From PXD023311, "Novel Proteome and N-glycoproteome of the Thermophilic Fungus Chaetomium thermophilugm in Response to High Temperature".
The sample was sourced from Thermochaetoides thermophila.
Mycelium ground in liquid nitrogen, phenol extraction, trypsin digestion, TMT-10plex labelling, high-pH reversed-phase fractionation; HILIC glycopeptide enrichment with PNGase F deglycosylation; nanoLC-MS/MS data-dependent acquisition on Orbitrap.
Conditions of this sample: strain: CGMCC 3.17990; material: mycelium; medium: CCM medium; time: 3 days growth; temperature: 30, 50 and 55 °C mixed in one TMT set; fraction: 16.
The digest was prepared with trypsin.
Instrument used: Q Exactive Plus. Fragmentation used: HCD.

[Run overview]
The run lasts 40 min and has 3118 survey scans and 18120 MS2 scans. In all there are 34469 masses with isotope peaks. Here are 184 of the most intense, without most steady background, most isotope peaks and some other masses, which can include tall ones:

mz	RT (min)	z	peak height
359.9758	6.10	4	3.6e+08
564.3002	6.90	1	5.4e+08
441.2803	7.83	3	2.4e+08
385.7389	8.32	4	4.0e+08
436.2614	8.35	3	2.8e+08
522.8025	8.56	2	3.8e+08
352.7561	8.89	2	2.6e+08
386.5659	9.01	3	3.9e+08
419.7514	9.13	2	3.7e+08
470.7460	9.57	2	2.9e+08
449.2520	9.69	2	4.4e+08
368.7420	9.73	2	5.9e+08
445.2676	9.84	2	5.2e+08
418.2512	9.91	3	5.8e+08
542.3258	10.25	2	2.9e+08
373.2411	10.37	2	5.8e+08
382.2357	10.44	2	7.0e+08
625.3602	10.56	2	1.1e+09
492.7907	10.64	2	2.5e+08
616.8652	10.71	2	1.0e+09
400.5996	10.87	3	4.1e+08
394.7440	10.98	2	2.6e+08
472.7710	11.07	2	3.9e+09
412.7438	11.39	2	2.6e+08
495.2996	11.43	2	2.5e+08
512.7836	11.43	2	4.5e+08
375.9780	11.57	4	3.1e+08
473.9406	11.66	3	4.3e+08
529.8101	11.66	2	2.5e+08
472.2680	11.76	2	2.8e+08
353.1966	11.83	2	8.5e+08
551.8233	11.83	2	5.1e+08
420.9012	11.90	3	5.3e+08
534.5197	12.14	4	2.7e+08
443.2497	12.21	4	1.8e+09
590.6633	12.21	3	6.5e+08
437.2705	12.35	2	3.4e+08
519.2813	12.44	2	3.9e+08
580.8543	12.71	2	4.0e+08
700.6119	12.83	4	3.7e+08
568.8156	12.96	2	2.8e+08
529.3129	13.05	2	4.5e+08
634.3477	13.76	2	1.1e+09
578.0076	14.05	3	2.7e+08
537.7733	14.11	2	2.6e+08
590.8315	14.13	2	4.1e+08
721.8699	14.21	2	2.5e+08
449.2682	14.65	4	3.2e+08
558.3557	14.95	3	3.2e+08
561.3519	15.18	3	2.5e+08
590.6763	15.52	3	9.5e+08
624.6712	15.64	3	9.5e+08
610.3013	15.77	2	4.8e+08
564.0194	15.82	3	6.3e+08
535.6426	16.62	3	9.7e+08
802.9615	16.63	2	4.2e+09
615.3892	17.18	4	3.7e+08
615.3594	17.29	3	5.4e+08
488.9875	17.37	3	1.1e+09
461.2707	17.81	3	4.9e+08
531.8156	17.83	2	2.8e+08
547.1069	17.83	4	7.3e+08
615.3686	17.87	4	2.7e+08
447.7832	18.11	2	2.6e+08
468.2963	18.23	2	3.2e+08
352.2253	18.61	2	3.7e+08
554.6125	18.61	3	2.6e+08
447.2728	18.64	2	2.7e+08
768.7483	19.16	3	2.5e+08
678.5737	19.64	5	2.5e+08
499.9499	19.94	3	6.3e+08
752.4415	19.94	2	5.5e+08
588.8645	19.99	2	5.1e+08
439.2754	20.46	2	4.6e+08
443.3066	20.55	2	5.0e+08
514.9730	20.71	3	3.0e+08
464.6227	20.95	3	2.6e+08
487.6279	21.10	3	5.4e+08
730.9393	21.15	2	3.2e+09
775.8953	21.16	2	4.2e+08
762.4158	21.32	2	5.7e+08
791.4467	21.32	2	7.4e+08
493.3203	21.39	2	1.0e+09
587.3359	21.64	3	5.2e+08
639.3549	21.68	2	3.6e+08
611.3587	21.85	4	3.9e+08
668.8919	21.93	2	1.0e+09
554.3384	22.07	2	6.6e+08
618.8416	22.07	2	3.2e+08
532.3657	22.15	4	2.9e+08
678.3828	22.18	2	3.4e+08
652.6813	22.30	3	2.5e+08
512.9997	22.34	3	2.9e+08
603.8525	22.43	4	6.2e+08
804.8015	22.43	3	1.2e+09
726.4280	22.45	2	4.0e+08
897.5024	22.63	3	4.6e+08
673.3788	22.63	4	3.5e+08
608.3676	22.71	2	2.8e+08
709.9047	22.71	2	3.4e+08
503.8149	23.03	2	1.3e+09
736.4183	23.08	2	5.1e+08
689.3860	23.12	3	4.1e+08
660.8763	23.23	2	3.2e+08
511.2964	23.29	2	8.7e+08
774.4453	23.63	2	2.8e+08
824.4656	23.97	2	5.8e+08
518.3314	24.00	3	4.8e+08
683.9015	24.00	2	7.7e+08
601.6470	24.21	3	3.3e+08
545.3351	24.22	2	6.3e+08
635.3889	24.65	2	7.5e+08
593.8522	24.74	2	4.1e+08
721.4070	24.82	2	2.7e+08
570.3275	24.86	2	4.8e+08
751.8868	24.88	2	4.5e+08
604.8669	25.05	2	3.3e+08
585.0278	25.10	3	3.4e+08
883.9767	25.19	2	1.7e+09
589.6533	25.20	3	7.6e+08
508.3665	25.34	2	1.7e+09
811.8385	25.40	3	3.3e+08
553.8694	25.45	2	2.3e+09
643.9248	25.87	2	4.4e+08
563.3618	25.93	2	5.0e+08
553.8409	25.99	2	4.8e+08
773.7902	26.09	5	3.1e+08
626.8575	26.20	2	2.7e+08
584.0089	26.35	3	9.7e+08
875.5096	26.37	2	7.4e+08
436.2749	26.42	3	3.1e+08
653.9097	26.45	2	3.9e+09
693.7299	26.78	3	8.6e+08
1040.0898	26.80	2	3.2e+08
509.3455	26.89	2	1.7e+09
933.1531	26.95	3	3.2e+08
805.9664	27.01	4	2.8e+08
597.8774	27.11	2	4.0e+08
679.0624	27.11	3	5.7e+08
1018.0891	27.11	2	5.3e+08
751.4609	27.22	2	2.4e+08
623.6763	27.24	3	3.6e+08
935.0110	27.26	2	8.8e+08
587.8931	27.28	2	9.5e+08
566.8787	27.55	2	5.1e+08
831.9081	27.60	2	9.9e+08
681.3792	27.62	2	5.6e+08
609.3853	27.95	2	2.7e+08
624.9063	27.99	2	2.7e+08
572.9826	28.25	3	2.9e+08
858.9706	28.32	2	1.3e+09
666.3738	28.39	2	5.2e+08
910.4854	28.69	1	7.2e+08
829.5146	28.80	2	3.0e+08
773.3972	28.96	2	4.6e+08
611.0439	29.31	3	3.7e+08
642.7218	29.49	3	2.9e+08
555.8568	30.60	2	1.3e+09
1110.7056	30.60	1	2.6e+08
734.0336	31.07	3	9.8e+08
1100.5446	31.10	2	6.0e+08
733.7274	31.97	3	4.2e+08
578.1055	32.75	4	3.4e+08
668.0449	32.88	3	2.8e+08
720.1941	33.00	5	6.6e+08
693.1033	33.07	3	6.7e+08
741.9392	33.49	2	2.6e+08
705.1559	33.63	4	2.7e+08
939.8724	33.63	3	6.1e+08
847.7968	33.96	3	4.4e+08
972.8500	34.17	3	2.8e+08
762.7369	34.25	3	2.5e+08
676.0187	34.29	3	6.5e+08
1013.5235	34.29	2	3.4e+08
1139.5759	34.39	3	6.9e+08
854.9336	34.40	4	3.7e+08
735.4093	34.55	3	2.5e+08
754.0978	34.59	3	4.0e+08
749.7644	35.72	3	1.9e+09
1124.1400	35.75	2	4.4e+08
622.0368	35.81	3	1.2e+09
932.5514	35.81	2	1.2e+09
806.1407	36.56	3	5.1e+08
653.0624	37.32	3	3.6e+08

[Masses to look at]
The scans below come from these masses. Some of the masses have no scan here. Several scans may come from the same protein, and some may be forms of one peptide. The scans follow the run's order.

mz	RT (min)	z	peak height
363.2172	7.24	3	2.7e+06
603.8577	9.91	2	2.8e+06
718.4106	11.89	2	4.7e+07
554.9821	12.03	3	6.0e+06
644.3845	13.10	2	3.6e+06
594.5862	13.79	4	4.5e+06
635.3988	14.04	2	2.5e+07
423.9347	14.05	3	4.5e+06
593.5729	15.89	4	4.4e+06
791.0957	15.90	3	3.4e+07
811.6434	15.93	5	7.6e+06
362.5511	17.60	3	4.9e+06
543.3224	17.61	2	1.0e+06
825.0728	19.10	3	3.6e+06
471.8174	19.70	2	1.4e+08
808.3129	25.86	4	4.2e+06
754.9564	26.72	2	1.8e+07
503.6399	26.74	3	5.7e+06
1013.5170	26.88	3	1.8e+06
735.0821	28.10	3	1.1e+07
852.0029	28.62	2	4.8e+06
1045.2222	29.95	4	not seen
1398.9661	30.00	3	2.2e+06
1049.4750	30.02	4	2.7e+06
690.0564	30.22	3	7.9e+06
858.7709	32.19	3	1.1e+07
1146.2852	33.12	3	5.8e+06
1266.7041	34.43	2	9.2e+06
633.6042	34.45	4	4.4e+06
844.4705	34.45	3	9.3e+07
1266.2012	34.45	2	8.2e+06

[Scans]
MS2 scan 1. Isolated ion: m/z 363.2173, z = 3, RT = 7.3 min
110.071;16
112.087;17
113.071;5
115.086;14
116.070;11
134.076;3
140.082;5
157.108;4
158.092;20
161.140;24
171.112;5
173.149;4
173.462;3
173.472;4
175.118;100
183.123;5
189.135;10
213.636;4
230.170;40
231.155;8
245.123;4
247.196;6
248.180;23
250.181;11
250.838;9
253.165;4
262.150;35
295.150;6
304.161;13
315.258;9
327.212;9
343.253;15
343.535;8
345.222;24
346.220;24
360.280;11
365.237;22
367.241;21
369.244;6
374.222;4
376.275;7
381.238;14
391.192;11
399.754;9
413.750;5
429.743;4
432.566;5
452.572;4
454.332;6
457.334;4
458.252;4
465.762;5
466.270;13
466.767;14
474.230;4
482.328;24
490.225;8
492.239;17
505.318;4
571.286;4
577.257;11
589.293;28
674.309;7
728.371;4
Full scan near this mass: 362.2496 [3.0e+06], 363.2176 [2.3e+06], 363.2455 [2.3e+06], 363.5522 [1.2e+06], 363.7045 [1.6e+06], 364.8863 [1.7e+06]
Fragment matches: 112.087 Imm-R-NH3, 157.108 y1-H2O, 158.092 y1-NH3, 175.118 y1, 230.170 whole tag, 245.123 y2-NH3, 250.181 b2 2+, 262.150 y2, 295.150 y5 2+, 315.258 a1, 343.253 b1, 391.192 y3, 413.750 b5 2+, 474.230 y4-H2O, 482.328 b2-NH3, 492.239 y4, 571.286 y5-H2O, 589.293 y5, 728.371 y6-NH3
Leading candidate: (+229.16)-LRPTESR
How sure: 95%
Protein: J domain-containing protein (CTHT_0060520, G0SF21, Chaetomium thermophilum)

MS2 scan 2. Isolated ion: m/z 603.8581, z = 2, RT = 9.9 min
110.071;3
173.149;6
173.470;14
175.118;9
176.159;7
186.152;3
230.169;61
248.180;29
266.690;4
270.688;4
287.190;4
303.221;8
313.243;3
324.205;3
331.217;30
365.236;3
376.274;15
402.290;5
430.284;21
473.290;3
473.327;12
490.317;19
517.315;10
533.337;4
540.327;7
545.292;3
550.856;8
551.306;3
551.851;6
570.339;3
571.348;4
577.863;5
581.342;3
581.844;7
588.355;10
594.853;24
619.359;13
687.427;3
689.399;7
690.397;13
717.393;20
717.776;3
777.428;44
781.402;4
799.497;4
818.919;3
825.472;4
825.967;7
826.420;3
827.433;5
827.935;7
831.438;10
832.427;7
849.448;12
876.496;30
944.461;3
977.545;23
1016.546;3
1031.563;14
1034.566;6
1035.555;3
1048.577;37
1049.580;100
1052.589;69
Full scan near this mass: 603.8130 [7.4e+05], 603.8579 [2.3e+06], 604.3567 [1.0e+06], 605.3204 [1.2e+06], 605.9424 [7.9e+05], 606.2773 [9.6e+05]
Fragment matches: 230.169 whole tag, 303.221 a1, 331.217 b1, 376.274 y1, 402.290 a2, 430.284 b2, 473.290 y2-NH3, 490.317 y2, 517.315 b3, 570.339 b4-H2O, 588.355 b4, 594.853 precursor-H2O 2+, 619.359 y3, 689.399 a5, 690.397 y4, 717.393 b5, 777.428 y5, 831.438 b6, 876.496 y6
Leading candidate: (+229.16)-TVSAENK(+229.16)
How sure: 99%
Protein: Translation initiation factor 4B-like protein (CTHT_0026950, G0S6U9, Chaetomium thermophilum)

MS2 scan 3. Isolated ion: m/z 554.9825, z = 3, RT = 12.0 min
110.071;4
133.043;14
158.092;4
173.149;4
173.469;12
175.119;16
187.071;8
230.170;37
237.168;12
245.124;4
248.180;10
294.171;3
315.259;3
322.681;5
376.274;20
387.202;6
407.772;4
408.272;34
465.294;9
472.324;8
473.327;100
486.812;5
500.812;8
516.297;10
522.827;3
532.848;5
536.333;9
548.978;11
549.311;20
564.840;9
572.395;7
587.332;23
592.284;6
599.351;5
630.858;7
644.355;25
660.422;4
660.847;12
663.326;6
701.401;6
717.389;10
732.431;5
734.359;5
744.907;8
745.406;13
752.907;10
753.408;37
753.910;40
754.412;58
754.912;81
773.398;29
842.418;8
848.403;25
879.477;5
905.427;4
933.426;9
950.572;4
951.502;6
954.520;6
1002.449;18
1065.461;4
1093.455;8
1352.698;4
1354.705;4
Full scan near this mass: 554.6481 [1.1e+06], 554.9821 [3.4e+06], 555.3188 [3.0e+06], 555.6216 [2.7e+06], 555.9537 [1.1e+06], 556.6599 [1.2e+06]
Fragment matches: 133.043 Imm-C(cam), 158.092 y1-NH3, 175.119 y1, 230.170 whole tag, 245.124 y2-NH3, 315.259 a1, 408.272 b3 2+, 465.294 b4 2+, 500.812 b5 2+, 536.333 b6 2+, 548.978 precursor-H2O 3+, 549.311 precursor-NH3 3+, 564.840 b7 2+, 587.332 internal K(+229.16)DN, 592.284 y5, 660.847 y10 2+, 663.326 y6, 701.401 b9 2+, 734.359 y7, 744.907 b10 2+, 745.406 b10 2+ M+1, 848.403 y8
Leading candidate: (+229.16)-IK(+229.16)DNAAGC(+57.02)ISR
How sure: 99%
Protein: Importin beta-4 subunit-like protein (CTHT_0064500, G0SEP6, Chaetomium thermophilum)

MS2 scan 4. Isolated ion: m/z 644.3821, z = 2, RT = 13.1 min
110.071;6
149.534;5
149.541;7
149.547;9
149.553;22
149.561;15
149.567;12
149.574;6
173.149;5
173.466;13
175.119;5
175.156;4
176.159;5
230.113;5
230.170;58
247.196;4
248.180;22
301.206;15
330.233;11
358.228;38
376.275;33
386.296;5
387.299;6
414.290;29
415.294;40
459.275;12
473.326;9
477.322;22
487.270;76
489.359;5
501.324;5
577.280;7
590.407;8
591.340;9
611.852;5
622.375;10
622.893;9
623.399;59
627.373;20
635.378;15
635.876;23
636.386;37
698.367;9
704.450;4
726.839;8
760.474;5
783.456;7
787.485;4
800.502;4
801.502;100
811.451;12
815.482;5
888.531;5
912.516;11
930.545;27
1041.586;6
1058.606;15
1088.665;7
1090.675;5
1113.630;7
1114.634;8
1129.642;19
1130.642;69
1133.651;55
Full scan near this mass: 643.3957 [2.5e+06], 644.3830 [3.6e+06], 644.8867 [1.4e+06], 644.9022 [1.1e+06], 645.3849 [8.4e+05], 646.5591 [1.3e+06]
Fragment matches: 230.170 whole tag, 330.233 a1, 358.228 b1, 376.275 y1, 459.275 a2, 477.322 y2, 487.270 b2, 590.407 y3, 635.378 precursor-H2O 2+, 635.876 precursor-NH3 2+, 698.367 b4, 704.450 y4, 783.456 a5, 801.502 y5, 811.451 b5, 930.545 y6
Leading candidate: (+229.16)-QEPNITK(+229.16)
How sure: 90%
Protein: threonine--tRNA ligase (CTHT_0060580, G0SF27, Chaetomium thermophilum)

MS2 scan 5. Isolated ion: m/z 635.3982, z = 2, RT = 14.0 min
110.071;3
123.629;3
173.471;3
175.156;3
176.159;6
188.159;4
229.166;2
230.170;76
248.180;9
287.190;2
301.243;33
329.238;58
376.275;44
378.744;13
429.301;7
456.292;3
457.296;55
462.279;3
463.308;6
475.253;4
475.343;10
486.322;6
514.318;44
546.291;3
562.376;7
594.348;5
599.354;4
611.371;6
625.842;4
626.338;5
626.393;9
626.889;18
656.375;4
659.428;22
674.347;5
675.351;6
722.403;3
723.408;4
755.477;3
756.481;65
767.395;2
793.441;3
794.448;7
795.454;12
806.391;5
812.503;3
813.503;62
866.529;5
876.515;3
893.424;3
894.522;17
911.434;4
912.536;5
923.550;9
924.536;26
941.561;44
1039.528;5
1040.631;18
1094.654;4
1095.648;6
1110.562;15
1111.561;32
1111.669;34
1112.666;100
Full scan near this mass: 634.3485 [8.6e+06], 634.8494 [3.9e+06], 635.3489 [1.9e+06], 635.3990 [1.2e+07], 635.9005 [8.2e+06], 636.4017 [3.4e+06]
Fragment matches: 230.170 whole tag, 301.243 a1, 329.238 b1, 376.275 y1, 378.744 y5 2+, 429.301 a2, 457.296 b2, 462.279 y7-H2O 2+, 475.343 y2, 486.322 a3, 514.318 b3, 562.376 y3, 594.348 b4-NH3, 611.371 b4, 626.393 precursor-H2O 2+, 626.889 precursor-NH3 2+, 659.428 y4, 756.481 y5, 795.454 b6, 813.503 y6, 866.529 a7, 876.515 b7-H2O, 894.522 b7, 923.550 y7-H2O, 924.536 y7-NH3, 941.561 y7
Leading candidate: (+229.16)-VQGPPSVK(+229.16)
How sure: 99%
Protein: Gylcosyl hydrolase 115 C-terminal domain-containing protein (CTHT_0018210, G0S2R7, Chaetomium thermophilum)
Probable co-eluting peptide: (+229.16)-GGMAQMSK(+229.16)/2 at m/z 634.35, with 463.308 y2, 475.253 b3, 546.291 b4, 674.347 b5, 722.403 y4, 793.441 y5

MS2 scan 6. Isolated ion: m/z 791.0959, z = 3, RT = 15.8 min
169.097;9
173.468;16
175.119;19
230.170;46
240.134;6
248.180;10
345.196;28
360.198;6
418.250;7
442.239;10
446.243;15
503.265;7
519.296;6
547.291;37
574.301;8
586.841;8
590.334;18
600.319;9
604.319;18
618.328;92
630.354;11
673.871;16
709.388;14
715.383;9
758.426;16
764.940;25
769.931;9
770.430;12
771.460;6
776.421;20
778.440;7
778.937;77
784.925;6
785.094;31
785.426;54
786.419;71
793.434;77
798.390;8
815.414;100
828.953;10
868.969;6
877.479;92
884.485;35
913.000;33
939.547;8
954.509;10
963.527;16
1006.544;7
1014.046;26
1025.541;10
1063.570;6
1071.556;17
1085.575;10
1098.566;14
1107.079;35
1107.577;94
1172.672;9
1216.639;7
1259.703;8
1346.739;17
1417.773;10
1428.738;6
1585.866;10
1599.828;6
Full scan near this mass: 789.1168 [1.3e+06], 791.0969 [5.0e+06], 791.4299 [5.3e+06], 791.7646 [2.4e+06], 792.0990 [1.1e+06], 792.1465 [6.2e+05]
Fragment matches: 169.097 internal AP, 175.119 y1, 230.170 whole tag, 240.134 internal APA, 345.196 b1, 360.198 y4, 418.250 a2, 446.243 b2, 519.296 a3, 547.291 b3, 586.841 y9 2+, 590.334 a4, 600.319 b4-H2O, 604.319 y6, 618.328 b4, 630.354 y10 2+, 673.871 y11 2+, 709.388 y12 2+, 715.383 b5, 758.426 a6, 769.931 b12-H2O 2+, 770.430 b12-NH3 2+, 771.460 internal PAASSK(+229.16), 778.937 b12 2+, 784.925 y14-NH3 2+, 785.094 precursor-H2O 3+, 785.426 precursor-NH3 3+, 786.419 b6, 793.434 y14 2+, 798.390 y8-NH3, 815.414 y8, 828.953 y15 2+, 868.969 y16-NH3 2+, 877.479 y16 2+, 884.485 b14 2+, 913.000 y17 2+, 954.509 b8, 963.527 y18 2+, 1006.544 b16 2+, 1014.046 y19 2+, 1025.541 b9, 1063.570 b18 2+, 1172.672 y9, 1259.703 y10, 1346.739 y11, 1417.773 y12, 1585.866 y14
Leading candidate: (+229.16)-DTTAPAPAASSK(+229.16)PNPFGGAR
How sure: 99%
Protein: Translation initiation factor 4B-like protein (CTHT_0026950, G0S6U9, Chaetomium thermophilum)

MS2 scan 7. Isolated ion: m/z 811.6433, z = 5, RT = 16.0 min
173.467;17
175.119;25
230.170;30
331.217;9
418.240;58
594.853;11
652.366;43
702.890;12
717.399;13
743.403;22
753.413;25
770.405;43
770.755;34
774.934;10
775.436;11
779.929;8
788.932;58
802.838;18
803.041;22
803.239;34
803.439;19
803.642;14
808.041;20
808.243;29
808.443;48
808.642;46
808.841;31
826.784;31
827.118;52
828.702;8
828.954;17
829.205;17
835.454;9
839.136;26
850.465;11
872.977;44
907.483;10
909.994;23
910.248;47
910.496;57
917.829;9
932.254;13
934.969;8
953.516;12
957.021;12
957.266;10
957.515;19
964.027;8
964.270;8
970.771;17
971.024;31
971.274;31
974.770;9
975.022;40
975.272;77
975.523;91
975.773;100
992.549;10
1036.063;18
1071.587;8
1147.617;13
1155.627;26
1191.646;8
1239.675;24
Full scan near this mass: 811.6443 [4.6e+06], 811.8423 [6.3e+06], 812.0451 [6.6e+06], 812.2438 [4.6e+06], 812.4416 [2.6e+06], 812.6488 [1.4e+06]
Fragment matches: 175.119 y1, 230.170 whole tag, 331.217 b1, 418.240 y4, 594.853 b7 2+, 652.366 b8 2+, 702.890 b9 2+, 717.399 b5, 743.403 y7, 753.413 b10 2+, 770.405 y15 2+, 770.755 y21 3+, 779.929 b11-H2O 2+, 788.932 b11 2+, 808.041 precursor-H2O 5+, 808.243 precursor-NH3 5+, 808.443 precursor-NH3 5+ M+1, 808.642 precursor-NH3 5+ M+2, 808.841 precursor-NH3 5+ M+3, 826.784 y23 3+, 827.118 y23 3+ M+1, 839.136 b19 3+, 850.465 y24 3+, 872.977 b13 2+, 917.829 y26 3+, 953.516 y9-NH3, 957.021 b15 2+, 957.515 b15 2+ M+1, 992.549 b16 2+, 1036.063 b17 2+, 1071.587 y19 2+, 1155.627 y21 2+, 1239.675 y23 2+
Leading candidate: (+229.16)-TVSAENK(+229.16)DTTAPAPAASSK(+229.16)PNPFGGARPIDTAAR
How sure: 90%
Protein: Translation initiation factor 4B-like protein (CTHT_0026950, G0S6U9, Chaetomium thermophilum)

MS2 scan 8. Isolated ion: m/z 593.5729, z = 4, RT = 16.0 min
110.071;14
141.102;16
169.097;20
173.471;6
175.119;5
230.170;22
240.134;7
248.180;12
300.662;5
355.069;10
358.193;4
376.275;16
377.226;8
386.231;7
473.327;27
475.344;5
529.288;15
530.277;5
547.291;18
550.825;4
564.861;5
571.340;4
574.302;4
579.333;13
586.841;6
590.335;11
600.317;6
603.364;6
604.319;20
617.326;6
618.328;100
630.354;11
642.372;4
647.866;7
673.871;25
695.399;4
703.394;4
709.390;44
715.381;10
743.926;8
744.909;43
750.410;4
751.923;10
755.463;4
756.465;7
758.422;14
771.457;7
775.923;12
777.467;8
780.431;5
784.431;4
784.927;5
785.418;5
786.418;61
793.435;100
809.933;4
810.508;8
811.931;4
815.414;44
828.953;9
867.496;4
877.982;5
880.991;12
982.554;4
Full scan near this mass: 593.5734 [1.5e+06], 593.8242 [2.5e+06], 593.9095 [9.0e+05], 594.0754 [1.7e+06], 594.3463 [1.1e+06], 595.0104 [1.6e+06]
The same neutral mass as scan 6, at another charge and at about the same time. Shared peaks include that scan's y6, y8, y9 2+, y10 2+, y11 2+, y12 2+, y14 2+ and y15 2+.
Fragment matches: 141.102 internal AP-CO, 169.097 internal AP, 175.119 y1, 230.170 whole tag, 240.134 internal APA, 529.288 y14 3+, 547.291 b3, 586.841 y9 2+, 590.335 a4, 600.317 b4-H2O, 603.364 internal ASSK(+229.16), 604.319 y6, 618.328 b4, 630.354 y10 2+, 673.871 y11 2+, 709.390 y12 2+, 715.381 b5, 744.909 y13 2+, 758.422 a6, 771.457 internal PAASSK(+229.16), 784.431 y14-H2O 2+, 784.927 y14-NH3 2+, 786.418 b6, 793.435 y14 2+, 815.414 y8, 828.953 y15 2+
Leading candidate: (+229.16)-DTTAPAPAASSK(+229.16)PNPFGGAR
How sure: 99%
Protein: Translation initiation factor 4B-like protein (CTHT_0026950, G0S6U9, Chaetomium thermophilum)

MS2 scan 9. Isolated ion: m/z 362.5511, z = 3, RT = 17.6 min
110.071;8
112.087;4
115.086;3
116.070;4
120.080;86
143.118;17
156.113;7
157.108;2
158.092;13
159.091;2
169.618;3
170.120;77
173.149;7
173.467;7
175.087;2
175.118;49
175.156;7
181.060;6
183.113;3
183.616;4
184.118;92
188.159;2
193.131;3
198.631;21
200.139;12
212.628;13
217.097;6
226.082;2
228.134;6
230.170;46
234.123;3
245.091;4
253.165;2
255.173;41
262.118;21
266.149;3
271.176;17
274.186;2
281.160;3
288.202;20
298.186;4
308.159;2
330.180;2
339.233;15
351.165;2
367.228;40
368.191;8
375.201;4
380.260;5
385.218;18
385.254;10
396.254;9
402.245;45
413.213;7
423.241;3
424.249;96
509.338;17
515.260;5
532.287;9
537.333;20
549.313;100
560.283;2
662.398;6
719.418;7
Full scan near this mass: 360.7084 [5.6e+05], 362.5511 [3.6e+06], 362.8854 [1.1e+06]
Fragment matches: 110.071 Imm-H, 112.087 Imm-R-NH3, 120.080 Imm-F, 157.108 y1-H2O, 158.092 y1-NH3, 175.118 y1, 184.118 b1 2+, 200.139 internal NL-CO, 212.628 b2 2+, 228.134 internal NL, 230.170 whole tag, 234.123 internal FN-CO, 262.118 internal FN, 271.176 y2-NH3, 288.202 y2, 339.233 a1, 367.228 b1, 375.201 internal IFN, 385.218 y3-NH3, 396.254 a2, 402.245 y3, 424.249 b2, 509.338 a3, 532.287 y4-NH3, 537.333 b3, 549.313 y4, 662.398 y5, 719.418 y6
Leading candidate: (+229.16)-HGIFNLR
How sure: 99%
Protein: DNA ligase (CTHT_0069830, G0SHF4, Chaetomium thermophilum)

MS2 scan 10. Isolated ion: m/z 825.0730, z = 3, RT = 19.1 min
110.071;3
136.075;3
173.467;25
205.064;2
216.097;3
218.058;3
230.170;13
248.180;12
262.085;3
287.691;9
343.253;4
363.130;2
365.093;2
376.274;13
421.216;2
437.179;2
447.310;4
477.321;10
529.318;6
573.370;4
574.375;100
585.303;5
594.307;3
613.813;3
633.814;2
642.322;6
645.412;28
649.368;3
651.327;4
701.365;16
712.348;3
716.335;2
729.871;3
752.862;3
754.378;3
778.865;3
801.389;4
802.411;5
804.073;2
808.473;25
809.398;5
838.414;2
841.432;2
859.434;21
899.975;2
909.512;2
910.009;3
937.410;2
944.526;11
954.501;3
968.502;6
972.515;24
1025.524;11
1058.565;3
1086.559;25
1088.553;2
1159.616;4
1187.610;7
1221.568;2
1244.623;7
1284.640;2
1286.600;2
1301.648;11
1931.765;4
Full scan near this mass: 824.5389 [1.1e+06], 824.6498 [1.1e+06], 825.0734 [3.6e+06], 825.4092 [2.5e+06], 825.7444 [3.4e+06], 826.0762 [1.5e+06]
Fragment matches: 136.075 Imm-Y, 205.064 internal GM(+15.99), 216.097 internal NT, 218.058 internal GC(+57.02), 230.170 whole tag, 262.085 internal GGM(+15.99), 287.691 y3 2+, 343.253 b1, 363.130 internal TGGM(+15.99), 365.093 internal M(+15.99)GC(+57.02), 376.274 y1, 477.321 y2, 529.318 b3, 574.375 y3, 645.412 y4, 701.365 b5, 802.411 b6, 808.473 y5, 859.434 b7, 944.526 a8, 954.501 b8-H2O, 968.502 y6, 972.515 b8, 1025.524 y7, 1058.565 a9, 1086.559 b9, 1159.616 a10, 1187.610 b10, 1244.623 b11, 1286.600 y10, 1301.648 b12
Leading candidate: (+229.16)-IGEGDTGLNTGGM(+15.99)GC(+57.02)YAPTK(+229.16)
How sure: 99%
Protein: Putative bifunctional purine biosynthetic protein (CTHT_0070180, G0SHI9, Chaetomium thermophilum)

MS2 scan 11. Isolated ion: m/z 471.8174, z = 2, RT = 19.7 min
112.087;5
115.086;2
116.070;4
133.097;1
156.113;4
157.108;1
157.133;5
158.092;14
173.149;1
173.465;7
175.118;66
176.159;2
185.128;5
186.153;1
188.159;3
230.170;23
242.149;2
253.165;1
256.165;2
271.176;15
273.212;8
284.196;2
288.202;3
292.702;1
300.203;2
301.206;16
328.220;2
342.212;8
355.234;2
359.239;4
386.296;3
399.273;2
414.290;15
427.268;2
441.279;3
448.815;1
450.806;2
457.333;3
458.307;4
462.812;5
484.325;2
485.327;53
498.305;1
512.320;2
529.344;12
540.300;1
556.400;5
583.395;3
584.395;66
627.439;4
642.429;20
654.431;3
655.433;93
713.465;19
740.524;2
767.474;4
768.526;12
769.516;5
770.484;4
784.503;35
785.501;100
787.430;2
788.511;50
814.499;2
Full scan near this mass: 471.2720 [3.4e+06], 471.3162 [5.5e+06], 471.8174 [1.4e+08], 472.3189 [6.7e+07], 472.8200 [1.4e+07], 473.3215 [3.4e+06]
Fragment matches: 112.087 Imm-R-NH3, 157.108 y1-H2O, 157.133 internal LA-CO, 158.092 y1-NH3, 175.118 y1, 185.128 internal LA, 230.170 whole tag, 242.149 internal AVA, 271.176 y2-NH3, 273.212 a1, 284.196 internal LAV, 288.202 y2, 301.206 b1, 342.212 y3-NH3, 355.234 internal LAVA, 359.239 y3, 386.296 a2, 414.290 b2, 441.279 y4-NH3, 457.333 a3, 458.307 y4, 462.812 precursor-H2O 2+, 485.327 b3, 512.320 y5-NH3, 529.344 y5, 556.400 a4, 584.395 b4, 627.439 a5, 642.429 y6, 655.433 b5
Leading candidate: (+229.16)-ALAVALR
How sure: 99%
Protein: Imidazoleglycerol-phosphate dehydratase (CTHT_0066510, G0SGJ1, Chaetomium thermophilum)

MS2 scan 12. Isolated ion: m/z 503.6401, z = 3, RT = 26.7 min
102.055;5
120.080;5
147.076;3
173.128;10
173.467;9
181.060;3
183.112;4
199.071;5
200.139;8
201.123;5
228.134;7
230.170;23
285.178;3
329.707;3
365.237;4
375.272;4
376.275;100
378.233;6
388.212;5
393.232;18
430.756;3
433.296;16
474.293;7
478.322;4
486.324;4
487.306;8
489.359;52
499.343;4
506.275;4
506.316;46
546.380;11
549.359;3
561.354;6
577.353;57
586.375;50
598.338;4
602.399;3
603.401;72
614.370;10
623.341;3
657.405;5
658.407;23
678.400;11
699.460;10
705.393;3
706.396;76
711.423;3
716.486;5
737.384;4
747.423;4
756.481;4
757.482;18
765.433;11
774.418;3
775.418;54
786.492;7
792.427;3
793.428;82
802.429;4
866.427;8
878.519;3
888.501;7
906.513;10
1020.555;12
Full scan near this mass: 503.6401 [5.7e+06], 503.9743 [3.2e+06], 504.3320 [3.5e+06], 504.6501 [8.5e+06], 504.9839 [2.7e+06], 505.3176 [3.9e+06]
Fragment matches: 102.055 Imm-E, 173.128 internal SL-CO, 183.112 internal SL-H2O, 200.139 internal LN-CO, 201.123 internal SL, 228.134 internal LN, 230.170 whole tag, 365.237 a1, 376.275 y1, 393.232 b1, 478.322 a2, 489.359 y2, 506.316 b2, 549.359 a3, 577.353 b3, 586.375 y3-NH3, 603.401 y3, 678.400 a4, 699.460 y4-NH3, 706.396 b4, 716.486 y4, 765.433 a5, 775.418 b5-H2O, 786.492 y5-NH3, 793.428 b5, 878.519 a6, 888.501 b6-H2O, 906.513 b6, 1020.555 b7
Leading candidate: (+229.16)-YLAESLNLK(+229.16)
How sure: 99%
Protein: t-SNARE coiled-coil homology domain-containing protein (CTHT_0060980, G0SF67, Chaetomium thermophilum)

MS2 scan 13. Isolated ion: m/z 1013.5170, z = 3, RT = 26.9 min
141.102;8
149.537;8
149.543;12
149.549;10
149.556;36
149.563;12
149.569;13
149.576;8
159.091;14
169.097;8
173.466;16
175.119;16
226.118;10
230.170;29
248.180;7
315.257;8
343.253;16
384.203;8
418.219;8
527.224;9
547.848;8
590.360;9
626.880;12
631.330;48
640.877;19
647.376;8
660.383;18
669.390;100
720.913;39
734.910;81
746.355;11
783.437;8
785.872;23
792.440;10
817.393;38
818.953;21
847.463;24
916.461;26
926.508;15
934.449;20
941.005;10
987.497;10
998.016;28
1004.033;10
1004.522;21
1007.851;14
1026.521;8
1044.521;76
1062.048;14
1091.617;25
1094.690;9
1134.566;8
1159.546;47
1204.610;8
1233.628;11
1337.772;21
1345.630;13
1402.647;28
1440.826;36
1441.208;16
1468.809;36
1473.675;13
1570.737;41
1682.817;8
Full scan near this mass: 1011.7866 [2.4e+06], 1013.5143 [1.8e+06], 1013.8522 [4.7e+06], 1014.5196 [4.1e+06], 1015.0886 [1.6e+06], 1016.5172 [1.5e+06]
Fragment matches: 141.102 internal PA-CO, 159.091 Imm-W, 169.097 internal PA, 175.119 y1, 226.118 internal PAG, 230.170 whole tag, 418.219 y3, 527.224 internal PAGWD, 590.360 b10 2+, 631.330 y5, 640.877 b11 2+, 660.383 b12-H2O 2+, 669.390 b12 2+, 734.910 b13 2+, 746.355 y6, 783.437 b14 2+, 785.872 y15 2+, 817.393 y7, 818.953 b15 2+, 847.463 b16 2+, 916.461 y8, 987.497 y9, 998.016 b18 2+, 1007.851 precursor-NH3 3+, 1026.521 b19 2+, 1044.521 y10, 1062.048 b20 2+, 1159.546 y11, 1204.610 b23 2+, 1337.772 b12, 1345.630 y12, 1402.647 y13, 1468.809 b13, 1473.675 y14, 1570.737 y15
Leading candidate: (+229.16)-SVRPVGPTVGTGMPAGWDGAVADNVWGR
How sure: 99%
Protein: Gylcosyl hydrolase 115 C-terminal domain-containing protein (CTHT_0018210, G0S2R7, Chaetomium thermophilum)

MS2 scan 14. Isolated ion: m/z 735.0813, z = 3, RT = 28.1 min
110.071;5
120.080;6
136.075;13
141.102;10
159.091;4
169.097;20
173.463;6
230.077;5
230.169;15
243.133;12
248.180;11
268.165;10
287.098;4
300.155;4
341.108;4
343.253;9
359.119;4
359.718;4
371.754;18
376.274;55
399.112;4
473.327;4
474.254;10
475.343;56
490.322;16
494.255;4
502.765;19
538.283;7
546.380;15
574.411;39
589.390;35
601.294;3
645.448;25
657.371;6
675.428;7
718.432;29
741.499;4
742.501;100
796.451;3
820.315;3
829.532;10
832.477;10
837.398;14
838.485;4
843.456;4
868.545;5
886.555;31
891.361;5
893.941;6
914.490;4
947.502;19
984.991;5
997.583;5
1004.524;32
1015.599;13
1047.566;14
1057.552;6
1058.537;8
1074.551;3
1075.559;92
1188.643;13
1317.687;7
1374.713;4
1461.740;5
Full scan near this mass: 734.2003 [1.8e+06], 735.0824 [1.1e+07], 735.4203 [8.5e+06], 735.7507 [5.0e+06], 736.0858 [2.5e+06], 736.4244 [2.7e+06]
Fragment matches: 120.080 Imm-F, 141.102 internal PA-CO, 169.097 internal PA, 230.077 internal ND, 230.169 whole tag, 243.133 internal LE, 268.165 internal PAV, 287.098 internal NDG, 300.155 internal LEG, 341.108 internal END-H2O, 343.253 b1, 359.119 internal END, 371.754 y5 2+, 376.274 y1, 475.343 y2, 490.322 b2, 574.411 y3, 589.390 b3, 645.448 y4, 718.432 b4, 742.501 y5, 829.532 y6, 832.477 b5, 868.545 y7-H2O, 886.555 y7, 947.502 b6, 997.583 y8-H2O, 1004.524 b7, 1015.599 y8, 1047.566 a8, 1057.552 b8-H2O, 1058.537 b8-NH3, 1075.559 b8, 1188.643 b9, 1317.687 b10, 1374.713 b11, 1461.740 b12
Leading candidate: (+229.16)-LFVENDGALEGSPAVVK(+229.16)
How sure: 99%
Protein: Protein transport protein sec16 (CTHT_0067660, G0SGV0, Chaetomium thermophilum)

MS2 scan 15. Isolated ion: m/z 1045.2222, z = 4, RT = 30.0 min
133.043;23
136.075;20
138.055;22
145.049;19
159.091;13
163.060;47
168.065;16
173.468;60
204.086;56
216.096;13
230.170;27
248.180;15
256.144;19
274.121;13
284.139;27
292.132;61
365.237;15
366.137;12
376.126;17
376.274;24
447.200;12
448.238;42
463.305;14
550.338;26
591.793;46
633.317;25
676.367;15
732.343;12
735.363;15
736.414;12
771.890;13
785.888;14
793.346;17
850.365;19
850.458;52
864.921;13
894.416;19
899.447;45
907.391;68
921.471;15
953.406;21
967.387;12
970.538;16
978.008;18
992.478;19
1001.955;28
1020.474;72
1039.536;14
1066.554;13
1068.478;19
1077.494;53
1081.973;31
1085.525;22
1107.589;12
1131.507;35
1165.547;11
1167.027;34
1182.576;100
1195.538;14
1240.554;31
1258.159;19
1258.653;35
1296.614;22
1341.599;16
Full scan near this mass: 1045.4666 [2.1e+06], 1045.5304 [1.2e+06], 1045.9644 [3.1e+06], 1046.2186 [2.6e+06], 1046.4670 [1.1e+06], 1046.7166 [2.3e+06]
Fragment matches: none
Leading candidate: no reliable match

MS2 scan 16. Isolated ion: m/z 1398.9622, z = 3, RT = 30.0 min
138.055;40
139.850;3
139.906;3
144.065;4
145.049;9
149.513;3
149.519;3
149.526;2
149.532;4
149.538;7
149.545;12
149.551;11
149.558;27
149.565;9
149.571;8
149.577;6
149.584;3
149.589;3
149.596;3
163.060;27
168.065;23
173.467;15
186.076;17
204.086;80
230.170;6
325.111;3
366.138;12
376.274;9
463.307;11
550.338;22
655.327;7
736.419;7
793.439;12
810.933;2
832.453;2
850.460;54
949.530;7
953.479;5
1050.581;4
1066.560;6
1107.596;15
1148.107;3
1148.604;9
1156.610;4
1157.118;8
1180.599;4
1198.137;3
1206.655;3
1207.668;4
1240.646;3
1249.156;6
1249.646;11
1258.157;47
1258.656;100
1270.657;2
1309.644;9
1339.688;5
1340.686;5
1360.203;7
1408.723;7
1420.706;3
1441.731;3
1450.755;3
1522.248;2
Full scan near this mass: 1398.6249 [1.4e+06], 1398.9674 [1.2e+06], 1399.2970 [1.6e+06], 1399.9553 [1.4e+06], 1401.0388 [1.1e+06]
Fragment matches: 138.055 oxonium HexNAc fragment, 144.065 oxonium HexNAc fragment, 168.065 oxonium HexNAc-2H2O, 186.076 oxonium HexNAc-H2O, 204.086 oxonium HexNAc, 230.170 whole tag, 366.138 oxonium HexHexNAc, 376.274 y1, 463.307 y2, 550.338 y3, 736.419 y4, 793.439 y5, 832.453 y6-H2O, 850.460 y6, 949.530 y7, 1050.581 y8, 1107.596 y9, 1156.610 Y0 2+, 1157.118 Y0 2+ M+1, 1206.655 y10, 1258.157 Y1 2+, 1258.656 Y1 2+ M+1
Leading candidate: (+229.16)-NATSFLNEVGTVGGWSSK(+229.16) plus an N-glycan near 1882 Da; its composition is open, taking the precursor as the M+1 isotope peak
How sure: 90%
Protein: Gylcosyl hydrolase 115 C-terminal domain-containing protein (CTHT_0018210, G0S2R7, Chaetomium thermophilum)

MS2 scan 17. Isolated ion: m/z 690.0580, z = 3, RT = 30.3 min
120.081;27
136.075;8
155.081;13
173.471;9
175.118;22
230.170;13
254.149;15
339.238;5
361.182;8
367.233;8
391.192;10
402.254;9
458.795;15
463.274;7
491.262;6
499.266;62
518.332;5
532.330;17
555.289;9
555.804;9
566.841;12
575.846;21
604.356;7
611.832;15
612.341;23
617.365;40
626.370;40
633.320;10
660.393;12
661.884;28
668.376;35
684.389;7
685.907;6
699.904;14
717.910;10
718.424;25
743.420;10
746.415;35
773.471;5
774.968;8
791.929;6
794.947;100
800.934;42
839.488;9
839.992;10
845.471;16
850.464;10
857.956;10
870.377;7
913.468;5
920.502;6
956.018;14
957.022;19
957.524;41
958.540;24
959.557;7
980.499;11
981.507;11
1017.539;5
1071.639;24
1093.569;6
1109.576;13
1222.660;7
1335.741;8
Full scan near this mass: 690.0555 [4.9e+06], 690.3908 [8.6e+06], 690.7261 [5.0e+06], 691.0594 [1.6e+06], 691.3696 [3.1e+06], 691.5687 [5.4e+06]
Fragment matches: 175.118 y1, 230.170 whole tag, 391.192 y3, 499.266 b7 2+, 555.804 b8 2+, 633.320 y5, 661.884 b10 2+, 718.424 b11 2+, 774.968 b12 2+, 839.488 b13 2+, 839.992 b13 2+ M+1, 845.471 y7, 980.499 b7-NH3, 981.507 b7-NH3 M+1, 1071.639 y9
Leading candidate: (+229.16)-GPVRENDILVLLESER
How sure: 99%
Protein: 40S ribosomal protein S28-like protein (CTHT_0046470, G0S9M9, Chaetomium thermophilum)

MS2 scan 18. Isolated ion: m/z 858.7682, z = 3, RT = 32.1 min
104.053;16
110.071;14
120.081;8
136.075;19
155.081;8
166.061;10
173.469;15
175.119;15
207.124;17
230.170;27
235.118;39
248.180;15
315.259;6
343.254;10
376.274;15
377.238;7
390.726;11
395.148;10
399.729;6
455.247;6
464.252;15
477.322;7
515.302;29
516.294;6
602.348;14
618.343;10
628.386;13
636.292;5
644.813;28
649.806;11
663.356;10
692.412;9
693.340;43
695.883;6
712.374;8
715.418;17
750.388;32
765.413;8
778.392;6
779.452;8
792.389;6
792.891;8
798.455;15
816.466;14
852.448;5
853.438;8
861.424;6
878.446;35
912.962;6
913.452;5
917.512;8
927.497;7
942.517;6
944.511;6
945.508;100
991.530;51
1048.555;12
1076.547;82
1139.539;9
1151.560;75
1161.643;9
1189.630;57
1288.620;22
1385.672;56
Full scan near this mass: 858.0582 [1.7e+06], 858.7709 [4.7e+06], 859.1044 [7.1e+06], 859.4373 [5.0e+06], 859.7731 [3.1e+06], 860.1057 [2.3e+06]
Fragment matches: 104.053 Imm-M, 110.071 Imm-H, 120.081 Imm-F, 175.119 y1, 207.124 internal PH-CO, 230.170 whole tag, 235.118 internal PH, 315.259 a1, 343.254 b1, 395.148 internal PHC(+57.02), 515.302 b3, 628.386 b4, 636.292 internal PHC(+57.02)LQ, 644.813 y11 2+, 663.356 y6, 693.340 y12 2+, 712.374 b11 2+, 715.418 b5, 750.388 y7, 792.389 b12 2+, 792.891 b12 2+ M+1, 798.455 b6-H2O, 816.466 b6, 861.424 y8-NH3, 878.446 y8, 912.962 b14 2+, 917.512 a7, 927.497 b7-H2O, 945.508 b7, 991.530 y9, 1048.555 a8, 1076.547 b8, 1151.560 y10, 1161.643 a9, 1189.630 b9, 1288.620 y11, 1385.672 y12
Leading candidate: (+229.16)-IGDLSTEMLPHC(+57.02)LQSFAQAAR
How sure: 99%
Protein: Imidazoleglycerol-phosphate dehydratase (CTHT_0066510, G0SGJ1, Chaetomium thermophilum)

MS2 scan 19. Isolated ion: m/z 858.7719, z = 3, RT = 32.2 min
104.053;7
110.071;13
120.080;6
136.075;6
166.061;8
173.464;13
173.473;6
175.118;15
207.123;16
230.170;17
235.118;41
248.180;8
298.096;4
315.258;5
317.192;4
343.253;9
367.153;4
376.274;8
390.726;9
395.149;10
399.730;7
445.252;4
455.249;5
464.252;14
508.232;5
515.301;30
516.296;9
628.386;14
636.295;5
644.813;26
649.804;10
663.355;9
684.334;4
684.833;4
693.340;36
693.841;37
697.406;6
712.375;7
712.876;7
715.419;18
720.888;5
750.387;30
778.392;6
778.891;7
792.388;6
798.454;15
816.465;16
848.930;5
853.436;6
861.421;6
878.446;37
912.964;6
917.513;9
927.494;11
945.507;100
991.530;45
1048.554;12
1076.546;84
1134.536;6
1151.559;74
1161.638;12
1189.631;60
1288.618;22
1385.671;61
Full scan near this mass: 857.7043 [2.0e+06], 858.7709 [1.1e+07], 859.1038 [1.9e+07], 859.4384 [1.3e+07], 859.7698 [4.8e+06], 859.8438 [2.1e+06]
The same precursor as scan 18 and at about the same time. The peaks in common include scan 18's y7, y8, y9, y10, y11, y11 2+, y12 and y12 2+.
Fragment matches: 104.053 Imm-M, 110.071 Imm-H, 120.080 Imm-F, 175.118 y1, 207.123 internal PH-CO, 230.170 whole tag, 235.118 internal PH, 298.096 internal HC(+57.02), 315.258 a1, 317.192 y3, 343.253 b1, 395.149 internal PHC(+57.02), 445.252 y4, 508.232 internal LPHC(+57.02), 515.301 b3, 628.386 b4, 636.295 y11-NH3 2+, 644.813 y11 2+, 663.355 y6, 684.334 y12-H2O 2+, 684.833 y12-H2O 2+ M+1, 693.340 y12 2+, 693.841 y12 2+ M+1, 697.406 b5-H2O, 712.375 b11 2+, 712.876 b11 2+ M+1, 715.419 b5, 750.387 y7, 792.388 b12 2+, 798.454 b6-H2O, 816.465 b6, 848.930 b13 2+, 861.421 y8-NH3, 878.446 y8, 912.964 b14 2+, 917.513 a7, 927.494 b7-H2O, 945.507 b7, 991.530 y9, 1048.554 a8, 1076.546 b8, 1134.536 y10-NH3, 1151.559 y10, 1161.638 a9, 1189.631 b9, 1288.618 y11, 1385.671 y12
Leading candidate: (+229.16)-IGDLSTEMLPHC(+57.02)LQSFAQAAR
How sure: 99%
Protein: Imidazoleglycerol-phosphate dehydratase (CTHT_0066510, G0SGJ1, Chaetomium thermophilum)

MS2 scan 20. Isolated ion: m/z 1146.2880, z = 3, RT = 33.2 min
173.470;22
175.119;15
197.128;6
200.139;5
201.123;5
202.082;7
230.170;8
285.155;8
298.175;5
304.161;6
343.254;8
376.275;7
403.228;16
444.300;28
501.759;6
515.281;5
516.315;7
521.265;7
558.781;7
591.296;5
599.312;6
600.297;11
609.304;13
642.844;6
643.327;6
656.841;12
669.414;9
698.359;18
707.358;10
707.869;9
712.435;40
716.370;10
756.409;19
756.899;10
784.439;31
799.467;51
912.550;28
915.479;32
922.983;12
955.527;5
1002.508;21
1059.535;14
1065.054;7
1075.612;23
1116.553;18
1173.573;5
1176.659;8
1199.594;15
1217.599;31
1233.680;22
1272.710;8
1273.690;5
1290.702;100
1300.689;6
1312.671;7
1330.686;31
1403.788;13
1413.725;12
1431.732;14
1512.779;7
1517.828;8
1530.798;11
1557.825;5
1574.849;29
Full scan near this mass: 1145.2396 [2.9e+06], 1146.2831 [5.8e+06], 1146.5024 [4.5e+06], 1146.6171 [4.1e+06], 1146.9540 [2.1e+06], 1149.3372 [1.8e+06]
Fragment matches: none
Leading candidate: unknown

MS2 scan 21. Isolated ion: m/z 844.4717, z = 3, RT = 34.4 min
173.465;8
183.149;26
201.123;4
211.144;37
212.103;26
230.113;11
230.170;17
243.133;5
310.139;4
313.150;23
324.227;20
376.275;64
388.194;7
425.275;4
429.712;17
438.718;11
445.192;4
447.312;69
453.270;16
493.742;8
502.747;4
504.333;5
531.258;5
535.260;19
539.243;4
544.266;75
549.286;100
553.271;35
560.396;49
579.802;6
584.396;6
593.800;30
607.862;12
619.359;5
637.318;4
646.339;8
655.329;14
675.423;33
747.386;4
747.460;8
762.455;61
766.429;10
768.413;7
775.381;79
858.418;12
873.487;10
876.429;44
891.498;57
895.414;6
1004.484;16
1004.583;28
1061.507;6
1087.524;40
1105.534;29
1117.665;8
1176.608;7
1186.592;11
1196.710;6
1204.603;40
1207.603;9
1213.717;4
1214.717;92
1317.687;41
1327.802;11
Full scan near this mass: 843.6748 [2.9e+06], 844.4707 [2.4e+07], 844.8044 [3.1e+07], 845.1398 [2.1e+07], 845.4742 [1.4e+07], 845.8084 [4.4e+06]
Fragment matches: 183.149 internal LP-CO, 201.123 internal TV, 211.144 internal LP, 212.103 internal TQ-H2O, 230.113 internal TQ, 230.170 whole tag, 243.133 internal LE, 324.227 internal LPL, 376.275 y1, 445.192 internal LESD, 447.312 y2, 453.270 internal PLLE, 549.286 b3, 560.396 y3, 607.862 y9 2+, 646.339 b4, 655.329 internal PLLESD, 675.423 y4, 747.386 a5, 762.455 y5, 775.381 b5, 858.418 b6-H2O, 873.487 y6-H2O, 876.429 b6, 891.498 y6, 1004.484 b7, 1004.583 y7, 1087.524 b8-H2O, 1105.534 b8, 1117.665 y8, 1176.608 a9, 1186.592 b9-H2O, 1196.710 y9-H2O, 1204.603 b9, 1214.717 y9, 1317.687 b10, 1327.802 y10
Leading candidate: (+229.16)-FGDPETQTVLPLLESDLAK(+229.16)
How sure: 99%
Protein: Putative bifunctional purine biosynthetic protein (CTHT_0070180, G0SHI9, Chaetomium thermophilum)

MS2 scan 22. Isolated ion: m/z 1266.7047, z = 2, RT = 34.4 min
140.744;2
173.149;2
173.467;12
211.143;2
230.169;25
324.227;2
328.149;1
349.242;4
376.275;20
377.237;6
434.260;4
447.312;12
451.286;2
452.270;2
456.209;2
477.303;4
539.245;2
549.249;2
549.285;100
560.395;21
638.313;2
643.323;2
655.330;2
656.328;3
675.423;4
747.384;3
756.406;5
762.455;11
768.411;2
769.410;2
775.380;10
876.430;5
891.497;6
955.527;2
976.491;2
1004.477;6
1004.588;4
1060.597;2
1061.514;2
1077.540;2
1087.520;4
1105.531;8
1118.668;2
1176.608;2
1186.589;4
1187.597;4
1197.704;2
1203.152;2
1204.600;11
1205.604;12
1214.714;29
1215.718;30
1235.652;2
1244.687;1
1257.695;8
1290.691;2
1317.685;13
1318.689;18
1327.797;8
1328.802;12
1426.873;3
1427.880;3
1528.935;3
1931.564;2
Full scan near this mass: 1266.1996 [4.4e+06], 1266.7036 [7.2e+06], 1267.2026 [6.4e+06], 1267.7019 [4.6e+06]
Fragment matches: 211.143 internal LP, 230.169 whole tag, 324.227 internal LPL, 328.149 internal PET, 349.242 a1, 376.275 y1, 377.237 b1, 434.260 b2, 447.312 y2, 456.209 internal PETQ, 549.285 b3, 560.395 y3, 655.330 internal PLLESD, 656.328 internal PETQTV, 675.423 y4, 747.384 a5, 762.455 y5, 775.380 b5, 876.430 b6, 891.497 y6, 976.491 a7, 1004.477 b7, 1004.588 y7, 1077.540 a8, 1087.520 b8-H2O, 1105.531 b8, 1176.608 a9, 1186.589 b9-H2O, 1187.597 b9-H2O M+1, 1204.600 b9, 1205.604 b9 M+1, 1214.714 y9, 1215.718 y9 M+1, 1257.695 precursor-NH3 2+, 1317.685 b10, 1318.689 b10 M+1, 1327.797 y10, 1328.802 y10 M+1, 1426.873 y11, 1427.880 y11 M+1
Leading candidate: (+229.16)-FGDPETQTVLPLLESDLAK(+229.16) isolated at M+1
How sure: 99%
Protein: Putative bifunctional purine biosynthetic protein (CTHT_0070180, G0SHI9, Chaetomium thermophilum)

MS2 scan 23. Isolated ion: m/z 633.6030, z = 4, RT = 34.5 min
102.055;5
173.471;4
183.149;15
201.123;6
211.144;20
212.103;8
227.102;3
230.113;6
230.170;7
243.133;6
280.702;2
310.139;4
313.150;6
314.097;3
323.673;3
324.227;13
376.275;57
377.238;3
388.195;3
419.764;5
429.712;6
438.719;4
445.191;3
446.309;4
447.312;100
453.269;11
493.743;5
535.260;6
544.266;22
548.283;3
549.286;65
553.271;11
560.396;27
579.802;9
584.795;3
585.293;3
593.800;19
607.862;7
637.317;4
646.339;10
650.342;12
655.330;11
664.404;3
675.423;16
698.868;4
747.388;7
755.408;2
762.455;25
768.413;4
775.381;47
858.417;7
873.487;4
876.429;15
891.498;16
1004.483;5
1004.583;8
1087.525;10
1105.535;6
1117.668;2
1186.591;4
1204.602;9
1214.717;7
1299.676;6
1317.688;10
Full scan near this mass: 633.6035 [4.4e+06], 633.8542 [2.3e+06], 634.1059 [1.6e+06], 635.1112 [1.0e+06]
The same neutral mass as scan 21, in a different charge state and at about the same time. The peaks in common include scan 21's y3, y4, y5, y6, y7, y8, y9 and y9 2+.
Fragment matches: 102.055 Imm-E, 183.149 internal LP-CO, 201.123 internal TV, 211.144 internal LP, 212.103 internal TQ-H2O, 227.102 internal PE, 230.113 internal TQ, 230.170 whole tag, 243.133 internal LE, 280.702 y3 2+, 324.227 internal LPL, 376.275 y1, 377.238 b1, 445.191 internal LESD, 447.312 y2, 453.269 internal PLLE, 549.286 b3, 560.396 y3, 607.862 y9 2+, 646.339 b4, 655.330 internal PLLESD, 664.404 y10 2+, 675.423 y4, 747.388 a5, 762.455 y5, 775.381 b5, 858.417 b6-H2O, 873.487 y6-H2O, 876.429 b6, 891.498 y6, 1004.483 b7, 1004.583 y7, 1087.525 b8-H2O, 1105.535 b8, 1117.668 y8, 1186.591 b9-H2O, 1204.602 b9, 1214.717 y9, 1299.676 b10-H2O, 1317.688 b10
Leading candidate: (+229.16)-FGDPETQTVLPLLESDLAK(+229.16)
How sure: 99%
Protein: Putative bifunctional purine biosynthetic protein (CTHT_0070180, G0SHI9, Chaetomium thermophilum)

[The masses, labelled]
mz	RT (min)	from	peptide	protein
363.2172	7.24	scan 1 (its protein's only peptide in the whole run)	(+229.16)-LRPTESR	J domain-containing protein (G0SF21) (rests on one peptide)
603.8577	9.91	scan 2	(+229.16)-TVSAENK(+229.16)	Translation initiation factor 4B-like protein (G0S6U9)
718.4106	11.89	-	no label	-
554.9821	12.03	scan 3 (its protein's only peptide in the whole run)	(+229.16)-IK(+229.16)DNAAGC(+57.02)ISR	Importin beta-4 subunit-like protein (G0SEP6) (rests on one peptide)
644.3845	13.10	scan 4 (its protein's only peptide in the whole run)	(+229.16)-QEPNITK(+229.16)	threonine--tRNA ligase (G0SF27) (rests on one peptide)
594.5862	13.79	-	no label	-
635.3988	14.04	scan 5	(+229.16)-VQGPPSVK(+229.16)	Gylcosyl hydrolase 115 C-terminal domain-containing protein (G0S2R7)
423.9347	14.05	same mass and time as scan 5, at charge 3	(+229.16)-VQGPPSVK(+229.16)	Gylcosyl hydrolase 115 C-terminal domain-containing protein (G0S2R7)
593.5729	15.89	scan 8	(+229.16)-DTTAPAPAASSK(+229.16)PNPFGGAR	Translation initiation factor 4B-like protein (G0S6U9)
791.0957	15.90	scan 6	(+229.16)-DTTAPAPAASSK(+229.16)PNPFGGAR	Translation initiation factor 4B-like protein (G0S6U9)
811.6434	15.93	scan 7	(+229.16)-TVSAENK(+229.16)DTTAPAPAASSK(+229.16)PNPFGGARPIDTAAR	Translation initiation factor 4B-like protein (G0S6U9)
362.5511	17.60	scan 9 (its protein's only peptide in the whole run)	(+229.16)-HGIFNLR	DNA ligase (G0SHF4) (rests on one peptide)
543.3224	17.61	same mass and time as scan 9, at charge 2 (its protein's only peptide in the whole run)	(+229.16)-HGIFNLR	DNA ligase (G0SHF4) (rests on one peptide)
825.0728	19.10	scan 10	(+229.16)-IGEGDTGLNTGGM(+15.99)GC(+57.02)YAPTK(+229.16)	Putative bifunctional purine biosynthetic protein (G0SHI9)
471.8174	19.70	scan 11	(+229.16)-ALAVALR	Imidazoleglycerol-phosphate dehydratase (G0SGJ1)
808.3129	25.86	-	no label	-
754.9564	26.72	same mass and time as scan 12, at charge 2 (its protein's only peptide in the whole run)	(+229.16)-YLAESLNLK(+229.16)	t-SNARE coiled-coil homology domain-containing protein (G0SF67) (rests on one peptide)
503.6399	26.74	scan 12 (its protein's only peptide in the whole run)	(+229.16)-YLAESLNLK(+229.16)	t-SNARE coiled-coil homology domain-containing protein (G0SF67) (rests on one peptide)
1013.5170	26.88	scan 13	(+229.16)-SVRPVGPTVGTGMPAGWDGAVADNVWGR	Gylcosyl hydrolase 115 C-terminal domain-containing protein (G0S2R7)
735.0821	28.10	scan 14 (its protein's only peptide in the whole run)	(+229.16)-LFVENDGALEGSPAVVK(+229.16)	Protein transport protein sec16 (G0SGV0) (rests on one peptide)
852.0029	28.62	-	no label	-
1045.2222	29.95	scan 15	no label	-
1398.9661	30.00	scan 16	(+229.16)-NATSFLNEVGTVGGWSSK(+229.16) plus an N-glycan near 1882 Da; its composition is open, taking the precursor as the M+1 isotope peak	Gylcosyl hydrolase 115 C-terminal domain-containing protein (G0S2R7)
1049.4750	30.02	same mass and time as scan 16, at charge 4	(+229.16)-NATSFLNEVGTVGGWSSK(+229.16) plus an N-glycan near 1882 Da; its composition is open, taking the precursor as the M+1 isotope peak	Gylcosyl hydrolase 115 C-terminal domain-containing protein (G0S2R7)
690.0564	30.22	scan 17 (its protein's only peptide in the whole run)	(+229.16)-GPVRENDILVLLESER	40S ribosomal protein S28-like protein (G0S9M9) (rests on one peptide)
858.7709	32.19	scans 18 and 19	(+229.16)-IGDLSTEMLPHC(+57.02)LQSFAQAAR	Imidazoleglycerol-phosphate dehydratase (G0SGJ1)
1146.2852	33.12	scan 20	no label	-
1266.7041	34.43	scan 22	(+229.16)-FGDPETQTVLPLLESDLAK(+229.16) isolated at M+1	Putative bifunctional purine biosynthetic protein (G0SHI9)
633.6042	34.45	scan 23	(+229.16)-FGDPETQTVLPLLESDLAK(+229.16)	Putative bifunctional purine biosynthetic protein (G0SHI9)
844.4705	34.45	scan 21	(+229.16)-FGDPETQTVLPLLESDLAK(+229.16)	Putative bifunctional purine biosynthetic protein (G0SHI9)
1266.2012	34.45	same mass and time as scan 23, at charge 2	(+229.16)-FGDPETQTVLPLLESDLAK(+229.16)	Putative bifunctional purine biosynthetic protein (G0SHI9)

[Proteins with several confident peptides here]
- Scans 2, 6, 7 and 8: 3 peptides of Translation initiation factor 4B-like protein (CTHT_0026950, G0S6U9, Chaetomium thermophilum). These scans cover residues 315-348 of its 526 residues.
- Scans 5, 13 and 16: 3 peptides of Gylcosyl hydrolase 115 C-terminal domain-containing protein (CTHT_0018210, G0S2R7, Chaetomium thermophilum). These scans cover residues 222-229, 964-991 and 1054-1071 of its 1073 residues.
- Scans 10, 21, 22 and 23: 2 peptides of Putative bifunctional purine biosynthetic protein (CTHT_0070180, G0SHI9, Chaetomium thermophilum). These scans cover residues 221-240 and 294-312 of its 786 residues.
- Scans 11, 18 and 19: 2 peptides of Imidazoleglycerol-phosphate dehydratase (CTHT_0066510, G0SGJ1, Chaetomium thermophilum). These scans cover residues 159-179 and 202-208 of its 230 residues.